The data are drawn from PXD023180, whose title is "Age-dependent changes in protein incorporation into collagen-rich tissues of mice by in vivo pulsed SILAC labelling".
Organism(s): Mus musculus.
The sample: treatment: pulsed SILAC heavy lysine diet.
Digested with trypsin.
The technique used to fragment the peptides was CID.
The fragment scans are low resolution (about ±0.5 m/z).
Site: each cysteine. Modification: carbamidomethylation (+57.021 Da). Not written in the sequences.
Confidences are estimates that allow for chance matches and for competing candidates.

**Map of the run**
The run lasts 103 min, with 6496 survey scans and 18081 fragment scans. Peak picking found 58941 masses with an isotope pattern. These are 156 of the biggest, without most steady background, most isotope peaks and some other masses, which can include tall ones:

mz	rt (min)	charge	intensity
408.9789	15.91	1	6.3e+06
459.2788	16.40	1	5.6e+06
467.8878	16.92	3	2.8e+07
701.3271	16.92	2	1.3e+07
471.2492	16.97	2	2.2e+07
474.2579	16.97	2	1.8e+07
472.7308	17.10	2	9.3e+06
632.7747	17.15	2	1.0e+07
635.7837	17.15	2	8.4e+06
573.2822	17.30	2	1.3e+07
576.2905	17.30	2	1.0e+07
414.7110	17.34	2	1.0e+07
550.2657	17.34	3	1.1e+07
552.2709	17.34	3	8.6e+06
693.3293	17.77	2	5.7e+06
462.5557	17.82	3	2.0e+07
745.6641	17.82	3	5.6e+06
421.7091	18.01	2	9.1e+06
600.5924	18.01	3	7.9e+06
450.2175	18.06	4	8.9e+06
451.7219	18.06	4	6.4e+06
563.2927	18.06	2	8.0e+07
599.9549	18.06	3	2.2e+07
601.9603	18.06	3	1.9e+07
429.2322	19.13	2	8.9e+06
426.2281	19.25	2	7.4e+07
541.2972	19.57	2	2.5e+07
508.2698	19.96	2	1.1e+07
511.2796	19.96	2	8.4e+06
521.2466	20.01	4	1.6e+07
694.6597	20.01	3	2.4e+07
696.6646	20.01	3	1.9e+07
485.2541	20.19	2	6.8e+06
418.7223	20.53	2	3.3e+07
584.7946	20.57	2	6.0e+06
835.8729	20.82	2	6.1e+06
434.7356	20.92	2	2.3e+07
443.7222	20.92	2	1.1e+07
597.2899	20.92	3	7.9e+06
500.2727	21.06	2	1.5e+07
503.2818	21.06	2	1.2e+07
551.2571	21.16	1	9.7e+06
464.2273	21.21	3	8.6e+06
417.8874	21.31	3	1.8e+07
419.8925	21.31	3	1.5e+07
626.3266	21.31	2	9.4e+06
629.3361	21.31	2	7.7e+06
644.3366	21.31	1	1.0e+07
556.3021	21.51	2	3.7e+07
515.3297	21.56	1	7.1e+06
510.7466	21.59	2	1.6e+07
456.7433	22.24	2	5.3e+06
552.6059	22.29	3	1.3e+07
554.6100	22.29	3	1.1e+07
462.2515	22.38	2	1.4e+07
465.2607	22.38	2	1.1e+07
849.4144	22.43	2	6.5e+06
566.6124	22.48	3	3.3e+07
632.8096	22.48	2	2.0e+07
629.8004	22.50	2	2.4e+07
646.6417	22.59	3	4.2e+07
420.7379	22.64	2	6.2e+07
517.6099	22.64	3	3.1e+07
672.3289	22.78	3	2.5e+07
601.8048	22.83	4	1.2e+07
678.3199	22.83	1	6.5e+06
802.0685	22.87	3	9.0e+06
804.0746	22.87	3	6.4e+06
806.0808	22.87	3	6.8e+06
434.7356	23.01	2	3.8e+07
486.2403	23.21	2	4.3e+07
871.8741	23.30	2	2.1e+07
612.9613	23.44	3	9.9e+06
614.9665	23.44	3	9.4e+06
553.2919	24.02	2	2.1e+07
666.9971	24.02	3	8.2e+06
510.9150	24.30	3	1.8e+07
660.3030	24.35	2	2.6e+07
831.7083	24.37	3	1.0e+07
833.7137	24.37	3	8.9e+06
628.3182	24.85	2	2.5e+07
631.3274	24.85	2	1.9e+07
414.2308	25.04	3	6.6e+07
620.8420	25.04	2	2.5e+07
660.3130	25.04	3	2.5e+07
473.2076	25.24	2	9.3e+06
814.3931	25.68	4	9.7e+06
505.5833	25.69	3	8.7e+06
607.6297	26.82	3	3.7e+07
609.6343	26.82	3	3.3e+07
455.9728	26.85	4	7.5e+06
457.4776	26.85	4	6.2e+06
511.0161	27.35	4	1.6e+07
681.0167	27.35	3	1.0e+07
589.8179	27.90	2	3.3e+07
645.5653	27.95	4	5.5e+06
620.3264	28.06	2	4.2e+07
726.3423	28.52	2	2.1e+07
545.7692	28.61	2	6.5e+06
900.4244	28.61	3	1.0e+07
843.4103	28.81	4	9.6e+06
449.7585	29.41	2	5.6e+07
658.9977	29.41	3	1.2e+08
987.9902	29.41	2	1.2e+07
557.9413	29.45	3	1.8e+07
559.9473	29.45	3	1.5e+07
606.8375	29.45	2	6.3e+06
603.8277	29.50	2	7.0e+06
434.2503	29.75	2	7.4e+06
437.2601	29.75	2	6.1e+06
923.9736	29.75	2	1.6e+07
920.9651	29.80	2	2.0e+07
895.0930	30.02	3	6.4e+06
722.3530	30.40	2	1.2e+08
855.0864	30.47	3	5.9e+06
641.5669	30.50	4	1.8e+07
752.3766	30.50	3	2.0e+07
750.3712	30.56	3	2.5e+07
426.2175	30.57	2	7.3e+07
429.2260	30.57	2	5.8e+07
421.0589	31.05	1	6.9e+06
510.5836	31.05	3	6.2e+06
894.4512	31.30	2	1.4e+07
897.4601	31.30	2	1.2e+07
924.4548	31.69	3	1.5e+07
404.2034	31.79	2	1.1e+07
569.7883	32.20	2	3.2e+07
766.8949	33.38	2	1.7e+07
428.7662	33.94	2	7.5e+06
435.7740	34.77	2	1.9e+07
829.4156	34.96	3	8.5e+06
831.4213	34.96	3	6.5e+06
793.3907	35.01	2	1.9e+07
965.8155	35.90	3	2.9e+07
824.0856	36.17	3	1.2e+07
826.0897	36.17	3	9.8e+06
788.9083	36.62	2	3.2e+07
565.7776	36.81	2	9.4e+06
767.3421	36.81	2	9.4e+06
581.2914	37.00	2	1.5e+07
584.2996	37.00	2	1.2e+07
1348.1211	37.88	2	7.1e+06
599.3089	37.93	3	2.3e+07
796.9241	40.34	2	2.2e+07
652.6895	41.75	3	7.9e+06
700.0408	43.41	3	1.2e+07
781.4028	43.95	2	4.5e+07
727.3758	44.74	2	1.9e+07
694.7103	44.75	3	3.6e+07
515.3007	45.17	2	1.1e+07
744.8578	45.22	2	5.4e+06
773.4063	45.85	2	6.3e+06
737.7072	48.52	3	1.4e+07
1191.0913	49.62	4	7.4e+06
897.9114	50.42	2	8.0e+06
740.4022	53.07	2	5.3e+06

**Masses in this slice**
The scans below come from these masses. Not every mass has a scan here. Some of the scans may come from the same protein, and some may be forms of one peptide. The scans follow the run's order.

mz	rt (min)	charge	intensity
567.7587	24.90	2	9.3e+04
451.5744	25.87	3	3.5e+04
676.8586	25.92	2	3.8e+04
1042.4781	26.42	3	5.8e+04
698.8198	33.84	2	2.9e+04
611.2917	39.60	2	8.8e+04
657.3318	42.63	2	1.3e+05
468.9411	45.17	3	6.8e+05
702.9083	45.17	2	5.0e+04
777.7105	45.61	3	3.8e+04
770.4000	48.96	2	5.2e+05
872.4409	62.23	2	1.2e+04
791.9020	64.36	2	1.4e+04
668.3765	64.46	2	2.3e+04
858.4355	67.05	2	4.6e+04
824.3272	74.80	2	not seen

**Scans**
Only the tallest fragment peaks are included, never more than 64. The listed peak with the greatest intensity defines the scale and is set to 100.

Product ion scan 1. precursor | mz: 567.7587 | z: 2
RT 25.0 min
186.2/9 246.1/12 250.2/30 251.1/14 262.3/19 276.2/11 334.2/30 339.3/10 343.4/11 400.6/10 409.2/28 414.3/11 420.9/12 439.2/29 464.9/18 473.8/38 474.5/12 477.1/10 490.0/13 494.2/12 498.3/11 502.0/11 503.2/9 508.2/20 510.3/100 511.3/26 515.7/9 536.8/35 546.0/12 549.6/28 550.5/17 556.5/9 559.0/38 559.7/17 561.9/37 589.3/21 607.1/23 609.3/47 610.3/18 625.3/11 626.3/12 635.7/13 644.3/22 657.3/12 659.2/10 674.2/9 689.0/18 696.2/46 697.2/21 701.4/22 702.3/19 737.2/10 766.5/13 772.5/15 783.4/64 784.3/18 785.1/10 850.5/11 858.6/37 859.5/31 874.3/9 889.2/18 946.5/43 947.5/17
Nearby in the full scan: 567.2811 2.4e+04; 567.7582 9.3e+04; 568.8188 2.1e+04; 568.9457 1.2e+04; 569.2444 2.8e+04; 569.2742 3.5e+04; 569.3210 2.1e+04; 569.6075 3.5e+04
Fragment matches: 409.2 y3 +M(+15.99)SR, 510.3 y4 +T, 609.3 y5 +V, 696.2 y6 +S, 783.4 y7 +S, 946.5 y8 +Y, 473.8 y8++, 439.2 b4, 625.3 b6 +SV, 334.2 b3-H2O, 508.2 b5-H2O, 559.0 parent-H2O++, 511.3 y4 13C, 610.3 y5 13C, 697.2 y6 13C, 784.3 y7 13C, 947.5 y8 13C
Match: TSYSSVTM(+15.99)SR
Estimated confidence: almost certain, 99%

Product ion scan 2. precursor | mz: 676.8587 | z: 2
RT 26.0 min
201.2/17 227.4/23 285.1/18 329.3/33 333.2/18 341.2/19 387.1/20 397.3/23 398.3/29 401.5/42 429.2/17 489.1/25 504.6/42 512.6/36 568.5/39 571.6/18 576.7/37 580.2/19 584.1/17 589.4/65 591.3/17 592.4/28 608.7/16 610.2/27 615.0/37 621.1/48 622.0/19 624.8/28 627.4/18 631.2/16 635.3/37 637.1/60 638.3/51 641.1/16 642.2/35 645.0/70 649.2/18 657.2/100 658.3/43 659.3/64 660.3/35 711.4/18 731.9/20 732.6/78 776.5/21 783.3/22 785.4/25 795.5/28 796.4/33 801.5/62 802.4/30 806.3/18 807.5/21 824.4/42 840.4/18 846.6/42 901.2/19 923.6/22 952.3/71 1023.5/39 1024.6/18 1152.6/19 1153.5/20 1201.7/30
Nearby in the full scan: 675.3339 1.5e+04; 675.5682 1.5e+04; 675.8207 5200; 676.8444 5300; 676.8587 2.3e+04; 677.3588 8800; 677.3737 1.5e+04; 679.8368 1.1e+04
Fragment matches: 341.2 y3 +STK(+6.02), 824.4 y7, 952.3 y8 +Q, 1023.5 y9 +A, 512.6 y9++, 1152.6 y10 +E, 576.7 y10++, 201.2 b2 +SL, 806.3 y7-H2O, 807.5 y7-NH3, 1024.6 y9 13C
Match: SLEAQADK(+6.02)YSTK(+6.02)
Estimated confidence: almost certain, 99%

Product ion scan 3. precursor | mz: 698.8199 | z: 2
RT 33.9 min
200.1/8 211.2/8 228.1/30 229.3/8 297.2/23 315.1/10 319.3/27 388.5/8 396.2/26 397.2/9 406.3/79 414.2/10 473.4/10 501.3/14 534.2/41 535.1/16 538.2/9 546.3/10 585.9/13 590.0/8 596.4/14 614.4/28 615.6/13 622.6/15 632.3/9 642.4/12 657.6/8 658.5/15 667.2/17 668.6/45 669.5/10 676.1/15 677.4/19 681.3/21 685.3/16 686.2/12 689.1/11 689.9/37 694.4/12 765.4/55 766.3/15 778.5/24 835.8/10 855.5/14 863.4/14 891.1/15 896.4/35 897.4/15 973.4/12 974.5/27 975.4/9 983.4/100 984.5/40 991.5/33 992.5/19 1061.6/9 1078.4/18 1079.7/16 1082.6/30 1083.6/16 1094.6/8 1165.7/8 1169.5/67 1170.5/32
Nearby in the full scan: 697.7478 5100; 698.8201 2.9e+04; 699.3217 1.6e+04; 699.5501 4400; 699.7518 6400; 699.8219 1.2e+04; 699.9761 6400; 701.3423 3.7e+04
Fragment matches: 319.3 y3 +SGR, 406.3 y4 +S, 534.2 y6 +GA, 694.4 y7 +C, 765.4 y8 +A, 896.4 y9 +M, 983.4 y10 +S, 1082.6 y11 +V, 1169.5 y12 +S, 228.1 b2 +NI, 315.1 b3 +S, 414.2 b4 +V, 501.3 b5 +S, 632.3 b6 +M, 863.4 b8 +AC, 991.5 b10 +GA, 1078.4 b11 +S, 1165.7 b12 +S, 297.2 b3-H2O, 396.2 b4-H2O, 614.4 b6-H2O, 685.3 b7-H2O, 973.4 b10-H2O, 974.5 b10-NH3, 1061.6 b11-NH3, 200.1 a2, 689.9 parent-H2O++, 535.1 y6 13C, 766.3 y8 13C, 897.4 y9 13C, 975.4 b10-NH3 13C, 984.5 y10 13C, 992.5 b10 13C, 1083.6 y11 13C, 1170.5 y12 13C
Match: NISVSMACGASSGR
Estimated confidence: almost certain, 99%

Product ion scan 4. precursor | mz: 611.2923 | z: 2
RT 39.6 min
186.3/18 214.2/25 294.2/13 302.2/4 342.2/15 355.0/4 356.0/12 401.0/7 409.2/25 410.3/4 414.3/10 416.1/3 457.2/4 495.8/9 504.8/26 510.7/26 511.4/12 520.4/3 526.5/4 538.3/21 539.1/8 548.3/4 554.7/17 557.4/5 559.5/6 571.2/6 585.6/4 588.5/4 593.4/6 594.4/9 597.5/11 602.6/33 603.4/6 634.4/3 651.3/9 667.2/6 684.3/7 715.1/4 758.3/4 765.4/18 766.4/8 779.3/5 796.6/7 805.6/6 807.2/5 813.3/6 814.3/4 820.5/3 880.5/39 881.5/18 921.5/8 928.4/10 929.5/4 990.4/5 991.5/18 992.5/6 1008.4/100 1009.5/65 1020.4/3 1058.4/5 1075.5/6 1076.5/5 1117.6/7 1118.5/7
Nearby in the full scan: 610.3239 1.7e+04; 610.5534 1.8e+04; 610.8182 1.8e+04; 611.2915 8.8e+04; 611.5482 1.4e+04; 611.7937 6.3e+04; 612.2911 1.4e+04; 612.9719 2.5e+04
Fragment matches: 294.2 y2 +FK, 409.2 y3 +D, 538.3 y4 +E, 651.3 y5 +L, 765.4 y6 +N, 880.5 y7 +D, 1008.4 y8 +Q, 504.8 y8++, 554.7 y9++ +V, 214.2 b2 +NV, 342.2 b3 +Q, 457.2 b4 +D, 571.2 b5 +N, 684.3 b6 +L, 813.3 b7 +E, 928.4 b8 +D, 1075.5 b9 +F, 990.4 y8-H2O, 991.5 y8-NH3, 495.8 y8-H2O++, 667.2 b6-NH3, 1058.4 b9-NH3, 186.3 a2, 602.6 parent-H2O++, 410.3 y3 13C, 539.1 y4 13C, 766.4 y6 13C, 881.5 y7 13C, 929.5 b8 13C, 992.5 y8-NH3 13C, 1009.5 y8 13C, 1076.5 b9 13C
Match: NVQDNLEDFK
Estimated confidence: almost certain, 99%

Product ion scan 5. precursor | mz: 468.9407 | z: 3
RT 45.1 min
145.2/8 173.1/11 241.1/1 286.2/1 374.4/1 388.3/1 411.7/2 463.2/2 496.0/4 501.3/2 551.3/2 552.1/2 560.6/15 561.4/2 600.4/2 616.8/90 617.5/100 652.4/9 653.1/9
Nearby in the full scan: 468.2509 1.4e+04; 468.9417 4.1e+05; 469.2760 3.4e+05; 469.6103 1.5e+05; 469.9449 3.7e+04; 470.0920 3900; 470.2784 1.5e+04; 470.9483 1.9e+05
Fragment matches: 496.0 y8++, 560.6 y9++ +E, 616.8 y10++ +L, 652.4 y11++ +A, 173.1 b2 +TA, 551.3 y9-H2O++, 145.2 a2
Match: TALENEFVLLKK
Estimated confidence: almost certain, 99%

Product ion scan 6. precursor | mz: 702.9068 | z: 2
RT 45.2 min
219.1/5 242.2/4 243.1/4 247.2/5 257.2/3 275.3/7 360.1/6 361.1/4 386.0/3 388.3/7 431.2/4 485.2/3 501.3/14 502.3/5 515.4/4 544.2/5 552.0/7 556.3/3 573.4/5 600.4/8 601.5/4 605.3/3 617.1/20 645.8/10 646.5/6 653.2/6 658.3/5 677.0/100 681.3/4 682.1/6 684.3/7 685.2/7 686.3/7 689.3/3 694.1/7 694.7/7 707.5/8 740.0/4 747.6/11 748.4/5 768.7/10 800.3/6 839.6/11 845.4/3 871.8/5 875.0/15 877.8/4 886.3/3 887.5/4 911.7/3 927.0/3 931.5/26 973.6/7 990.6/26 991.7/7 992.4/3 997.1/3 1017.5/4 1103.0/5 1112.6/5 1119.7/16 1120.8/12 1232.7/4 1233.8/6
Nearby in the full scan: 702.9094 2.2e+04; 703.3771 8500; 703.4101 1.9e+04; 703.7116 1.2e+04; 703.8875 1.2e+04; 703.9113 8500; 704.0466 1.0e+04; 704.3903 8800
Fragment matches: 275.3 y2 +KK, 388.3 y3 +L, 501.3 y4 +L, 600.4 y5 +V, 747.6 y6 +F, 990.6 y8 +NE, 1119.7 y9 +E, 1232.7 y10 +L, 617.1 y10++, 658.3 b6, 1017.5 b9 +FVL, 257.2 y2-H2O, 973.6 y8-NH3, 887.5 b8-NH3, 1112.6 b10-H2O, 502.3 y4 13C, 601.5 y5 13C, 748.4 y6 13C, 991.7 y8 13C, 1120.8 y9 13C
Match: TALENEFVLLKK
Estimated confidence: almost certain, 99%

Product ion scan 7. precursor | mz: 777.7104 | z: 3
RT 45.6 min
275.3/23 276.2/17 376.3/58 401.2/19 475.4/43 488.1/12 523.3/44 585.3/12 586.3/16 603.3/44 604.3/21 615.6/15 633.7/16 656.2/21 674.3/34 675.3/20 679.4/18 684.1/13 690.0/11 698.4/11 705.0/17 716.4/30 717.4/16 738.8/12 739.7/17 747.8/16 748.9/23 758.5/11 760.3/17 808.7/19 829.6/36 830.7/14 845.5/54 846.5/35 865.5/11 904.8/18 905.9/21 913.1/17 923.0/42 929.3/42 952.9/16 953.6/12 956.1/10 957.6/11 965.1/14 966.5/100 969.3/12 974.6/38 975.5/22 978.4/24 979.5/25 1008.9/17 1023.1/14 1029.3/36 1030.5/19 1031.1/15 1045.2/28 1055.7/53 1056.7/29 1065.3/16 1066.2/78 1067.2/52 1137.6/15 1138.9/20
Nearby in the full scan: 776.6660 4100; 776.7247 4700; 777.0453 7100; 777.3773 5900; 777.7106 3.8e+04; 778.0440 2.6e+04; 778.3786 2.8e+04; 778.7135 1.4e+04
Fragment matches: 275.3 y3 +AGK, 376.3 y4 +T, 475.4 y5 +V, 603.3 y6 +Q, 716.4 y7 +L, 845.5 y8 +E, 974.6 y9 +E, 1137.6 y10 +Y, 633.7 y11++ +K, 684.1 y12++ +T, 829.6 y14++ +YQ, 966.5 y16++ +SW, 1066.2 y18++ +AE, 401.2 b4, 674.3 b6 +SW, 679.4 b11++, 808.7 b13++ +EE, 929.3 b15++ +LQ, 978.4 b16++ +V, 1029.3 b17++ +T, 586.3 y6-NH3, 1055.7 b18-H2O++, 604.3 y6 13C, 717.4 y7 13C, 846.5 y8 13C, 975.5 y9 13C
Match: AEAESWYQTKYEELQVTAGK
Estimated confidence: almost certain, 99%

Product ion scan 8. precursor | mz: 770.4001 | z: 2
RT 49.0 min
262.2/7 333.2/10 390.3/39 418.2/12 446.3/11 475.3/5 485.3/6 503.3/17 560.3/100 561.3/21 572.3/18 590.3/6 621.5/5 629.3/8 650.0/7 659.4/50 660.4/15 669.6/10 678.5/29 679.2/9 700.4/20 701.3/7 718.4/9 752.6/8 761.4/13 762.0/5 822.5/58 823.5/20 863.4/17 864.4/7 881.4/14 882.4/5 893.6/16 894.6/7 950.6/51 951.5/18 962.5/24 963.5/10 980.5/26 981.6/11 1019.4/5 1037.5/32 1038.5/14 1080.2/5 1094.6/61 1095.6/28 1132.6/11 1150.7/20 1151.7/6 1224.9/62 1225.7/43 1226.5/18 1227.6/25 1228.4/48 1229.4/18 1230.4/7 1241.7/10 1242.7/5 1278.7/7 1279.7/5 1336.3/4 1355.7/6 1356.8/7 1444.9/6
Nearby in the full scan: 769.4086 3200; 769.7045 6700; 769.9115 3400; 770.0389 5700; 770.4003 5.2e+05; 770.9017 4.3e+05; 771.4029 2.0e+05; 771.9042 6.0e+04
Fragment matches: 262.2 y2 +SR, 333.2 y3 +A, 390.3 y4 +G, 560.3 y6 +GL, 659.4 y7 +V, 822.5 y8 +Y, 893.6 y9 +A, 950.6 y10 +G, 1037.5 y11 +S, 1094.6 y12 +G, 1241.7 y13 +F, 621.5 y13++, 650.0 y14++ +G, 1355.7 y15 +G, 678.5 y15++, 446.3 b5, 590.3 b7 +GS, 718.4 b9 +GA, 881.4 b10 +Y, 980.5 b11 +V, 1150.7 b13 +GL, 1278.7 b15 +GA, 669.6 y15-H2O++, 572.3 b7-H2O, 629.3 b8-H2O, 700.4 b9-H2O, 863.4 b10-H2O, 962.5 b11-H2O, 1132.6 b13-H2O, 418.2 a5, 475.3 a6, 503.3 y5 or b6, 761.4 parent-H2O++, 561.3 y6 13C, 660.4 y7 13C, 701.3 b9-H2O 13C, 823.5 y8 13C, 882.4 b10 13C, 894.6 y9 13C, 951.5 y10 13C, 963.5 b11-H2O 13C, 981.6 b11 13C, 1038.5 y11 13C, 1095.6 y12 13C, 1151.7 b13 13C, 1242.7 y13 13C, 1279.7 b15 13C
Match: ALGGFGSGAYVGLGASR
Estimated confidence: almost certain, 99%

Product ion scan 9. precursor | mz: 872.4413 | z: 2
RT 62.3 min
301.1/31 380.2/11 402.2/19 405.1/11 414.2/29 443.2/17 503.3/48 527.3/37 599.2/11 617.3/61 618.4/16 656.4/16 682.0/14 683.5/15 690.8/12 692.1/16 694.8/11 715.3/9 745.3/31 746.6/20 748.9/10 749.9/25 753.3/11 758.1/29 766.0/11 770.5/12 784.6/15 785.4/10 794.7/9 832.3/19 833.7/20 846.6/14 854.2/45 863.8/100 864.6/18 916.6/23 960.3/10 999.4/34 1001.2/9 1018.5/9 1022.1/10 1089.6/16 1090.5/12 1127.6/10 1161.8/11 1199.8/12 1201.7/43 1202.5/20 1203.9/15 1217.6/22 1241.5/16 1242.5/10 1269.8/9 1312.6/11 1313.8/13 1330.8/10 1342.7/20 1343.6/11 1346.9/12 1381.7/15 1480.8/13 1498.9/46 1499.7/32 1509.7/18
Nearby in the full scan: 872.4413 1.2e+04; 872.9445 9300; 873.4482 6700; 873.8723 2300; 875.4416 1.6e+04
Fragment matches: 402.2 y4, 503.3 y5 +T, 617.3 y6 +N, 745.3 y7 +Q, 832.3 y8 +S, 960.3 y9 +Q, 1089.6 y10 +E, 1217.6 y11 +Q, 1330.8 y12 +L, 758.1 y14++ +AL, 301.1 b2 +(+43.01)-WA, 414.2 b3 +L, 527.3 b4 +L, 784.6 b6 +QE, 999.4 b8 +QS, 1127.6 b9 +Q, 1241.5 b10 +N, 1342.7 b11 +T, 1498.9 b13 +GV, 599.2 y6-H2O, 1312.6 y12-H2O, 1381.7 b12-H2O, 1480.8 b13-H2O, 863.8 parent-H2O++, 618.4 y6 13C, 785.4 b6 13C, 1090.5 y10 13C, 1242.5 b10 13C, 1343.6 b11 13C, 1499.7 b13 13C
Match: (+43.01)-WALLQEQSQNTGVAR
Estimated confidence: highly likely, 90%

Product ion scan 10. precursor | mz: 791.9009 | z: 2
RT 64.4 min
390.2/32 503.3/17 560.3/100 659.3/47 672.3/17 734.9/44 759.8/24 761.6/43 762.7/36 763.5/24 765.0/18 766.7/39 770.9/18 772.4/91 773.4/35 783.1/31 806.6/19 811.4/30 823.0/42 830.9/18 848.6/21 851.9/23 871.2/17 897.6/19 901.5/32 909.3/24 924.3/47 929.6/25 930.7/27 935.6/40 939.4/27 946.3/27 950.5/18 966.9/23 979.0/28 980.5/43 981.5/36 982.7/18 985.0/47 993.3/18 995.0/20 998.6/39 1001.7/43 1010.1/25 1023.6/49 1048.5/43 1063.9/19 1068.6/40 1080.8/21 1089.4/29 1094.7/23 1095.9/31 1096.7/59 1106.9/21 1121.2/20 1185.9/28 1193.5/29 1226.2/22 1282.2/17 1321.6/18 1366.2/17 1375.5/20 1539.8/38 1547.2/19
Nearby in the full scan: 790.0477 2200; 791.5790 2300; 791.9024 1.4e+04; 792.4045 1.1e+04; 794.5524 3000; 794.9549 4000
Relative to scan 8, this peptide measures about 43.00 Da heavier. The peaks in common include scan 8's y4, y6, y7, y10 and y12. Moved by the same mass: that scan's b9 to 761.6, b10 to 924.3, b11 to 1023.6, b13 to 1193.5, b15 to 1321.6.
Fragment matches: 390.2 y4, 503.3 y5 +L, 560.3 y6 +G, 659.3 y7 +V, 950.5 y10 +GAY, 1094.7 y12 +GS, 734.9 y16++, 761.6 b9, 924.3 b10 +Y, 1023.6 b11 +V, 1193.5 b13 +GL, 1321.6 b15 +GA, 672.3 b8-H2O, 783.1 parent-H2O++
Match: (+43.01)-ALGGFGSGAYVGLGASR
Estimated confidence: highly likely, 90%

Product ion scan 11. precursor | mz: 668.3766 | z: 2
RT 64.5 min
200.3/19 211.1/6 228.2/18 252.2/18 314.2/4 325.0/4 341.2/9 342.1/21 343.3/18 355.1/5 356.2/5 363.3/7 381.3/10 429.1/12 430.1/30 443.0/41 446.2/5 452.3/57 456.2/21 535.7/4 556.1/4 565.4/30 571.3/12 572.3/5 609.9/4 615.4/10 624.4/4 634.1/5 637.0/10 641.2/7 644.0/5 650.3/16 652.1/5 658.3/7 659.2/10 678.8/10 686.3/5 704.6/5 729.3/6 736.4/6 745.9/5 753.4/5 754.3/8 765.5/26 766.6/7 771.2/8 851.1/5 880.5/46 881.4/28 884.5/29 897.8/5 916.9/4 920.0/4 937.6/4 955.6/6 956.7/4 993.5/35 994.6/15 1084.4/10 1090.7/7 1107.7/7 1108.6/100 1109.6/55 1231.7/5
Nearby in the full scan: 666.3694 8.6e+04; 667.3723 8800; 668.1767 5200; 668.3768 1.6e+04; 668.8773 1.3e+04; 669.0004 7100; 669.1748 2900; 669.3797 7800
Fragment matches: 252.2 y2 +VK(+6.02), 381.3 y3 +E, 452.3 y4 +A, 565.4 y5 +I, 765.5 y7 +SI, 880.5 y8 +D, 993.5 y9 +L, 1108.6 y10 +D, 228.2 b2 +NL, 456.2 b4 +DL, 571.3 b5 +D, 658.3 b6 +S, 884.5 b8 +II, 955.6 b9 +A, 363.3 y3-H2O, 1090.7 y10-H2O, 211.1 b2-NH3, 641.2 b6-NH3, 753.4 b7-H2O, 937.6 b9-H2O, 200.3 a2, 659.2 parent-H2O++, 572.3 b5 13C, 766.6 y7 13C, 881.4 y8 13C, 956.7 b9 13C, 994.6 y9 13C, 1109.6 y10 13C
Match: NLDLDSIIAEVK(+6.02)
Estimated confidence: almost certain, 99%

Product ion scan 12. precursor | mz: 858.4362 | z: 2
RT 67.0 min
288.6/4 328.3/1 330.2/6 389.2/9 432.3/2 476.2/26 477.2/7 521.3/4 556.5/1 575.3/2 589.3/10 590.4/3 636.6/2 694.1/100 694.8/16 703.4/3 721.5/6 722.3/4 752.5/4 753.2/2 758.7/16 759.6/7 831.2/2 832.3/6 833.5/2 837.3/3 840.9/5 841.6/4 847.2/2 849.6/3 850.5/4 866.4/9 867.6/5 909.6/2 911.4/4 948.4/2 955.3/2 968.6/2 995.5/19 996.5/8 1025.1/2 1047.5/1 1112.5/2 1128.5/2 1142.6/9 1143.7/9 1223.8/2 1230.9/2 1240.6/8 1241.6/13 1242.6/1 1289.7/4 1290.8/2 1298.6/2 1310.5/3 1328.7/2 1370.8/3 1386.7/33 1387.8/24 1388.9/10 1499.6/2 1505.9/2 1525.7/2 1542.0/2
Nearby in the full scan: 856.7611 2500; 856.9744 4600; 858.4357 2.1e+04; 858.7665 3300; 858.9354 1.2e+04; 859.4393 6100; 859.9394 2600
Fragment matches: 389.2 y3 +TLR, 476.2 y4 +S, 589.3 y5 +L, 752.5 y6 +Y, 866.4 y7 +N, 995.5 y8 +E, 1142.6 y9 +F, 1289.7 y10 +F, 1386.7 y11 +P, 694.1 y11++, 758.7 y12++ +E, 330.2 b3 +SLE, 721.5 b6 +PFF, 850.5 b7 +E, 1240.6 b10 +NYL, 703.4 b6-H2O, 832.3 b7-H2O, 477.2 y4 13C, 590.4 y5 13C, 867.6 y7 13C, 996.5 y8 13C, 1290.8 y10 13C, 1387.8 y11 13C
Match: SLEPFFENYLSTLR
Estimated confidence: almost certain, 99%

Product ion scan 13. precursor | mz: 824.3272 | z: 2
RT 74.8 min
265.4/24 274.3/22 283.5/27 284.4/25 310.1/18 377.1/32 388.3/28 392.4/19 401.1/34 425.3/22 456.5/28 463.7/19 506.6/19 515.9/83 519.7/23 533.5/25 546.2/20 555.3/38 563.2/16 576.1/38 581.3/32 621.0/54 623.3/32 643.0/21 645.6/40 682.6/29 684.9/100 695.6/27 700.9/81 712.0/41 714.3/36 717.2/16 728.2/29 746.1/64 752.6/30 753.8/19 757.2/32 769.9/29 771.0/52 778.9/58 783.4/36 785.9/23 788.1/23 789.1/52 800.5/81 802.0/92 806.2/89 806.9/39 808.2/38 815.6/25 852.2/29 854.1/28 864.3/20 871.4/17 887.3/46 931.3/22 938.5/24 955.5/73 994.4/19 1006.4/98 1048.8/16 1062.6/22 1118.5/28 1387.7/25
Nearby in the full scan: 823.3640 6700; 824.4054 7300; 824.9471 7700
Fragment matches: nothing assigned
Match: no reliable match

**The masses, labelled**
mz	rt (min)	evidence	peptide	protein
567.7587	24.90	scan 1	TSYSSVTM(+15.99)SR	Krt79 (or a close relative)
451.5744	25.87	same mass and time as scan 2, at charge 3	SLEAQADK(+6.02)YSTK(+6.02)	Tpm2
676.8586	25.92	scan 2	SLEAQADK(+6.02)YSTK(+6.02)	Tpm2
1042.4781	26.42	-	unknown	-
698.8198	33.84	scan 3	NISVSMACGASSGR	Krt79 (or a close relative)
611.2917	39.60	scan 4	NVQDNLEDFK	Krt79 (or a close relative)
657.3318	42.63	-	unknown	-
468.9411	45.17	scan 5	TALENEFVLLKK	Krt79 (or a close relative)
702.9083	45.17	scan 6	TALENEFVLLKK	Krt79 (or a close relative)
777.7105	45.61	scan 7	AEAESWYQTKYEELQVTAGK	Krt79 (or a close relative)
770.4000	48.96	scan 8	ALGGFGSGAYVGLGASR	Krt79 (or a close relative)
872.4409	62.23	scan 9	(+43.01)-WALLQEQSQNTGVAR	Krt79 (or a close relative)
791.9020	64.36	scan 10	(+43.01)-ALGGFGSGAYVGLGASR	Krt79 (or a close relative)
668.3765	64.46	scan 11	NLDLDSIIAEVK(+6.02)	Krt79 (or a close relative)
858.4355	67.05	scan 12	SLEPFFENYLSTLR	Krt79 (or a close relative)
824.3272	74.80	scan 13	unknown	-

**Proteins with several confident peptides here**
- Scans 1, 3, 4, 5, 6, 7, 8, 9, 10, 11 and 12: 9 peptides of Keratin, type II cytoskeletal 79 (Krt79, Q8VED5). These scans cover residues 31-40, 69-99, 171-199, 218-227, 238-249, 304-315 and 327-346 of its 531 residues.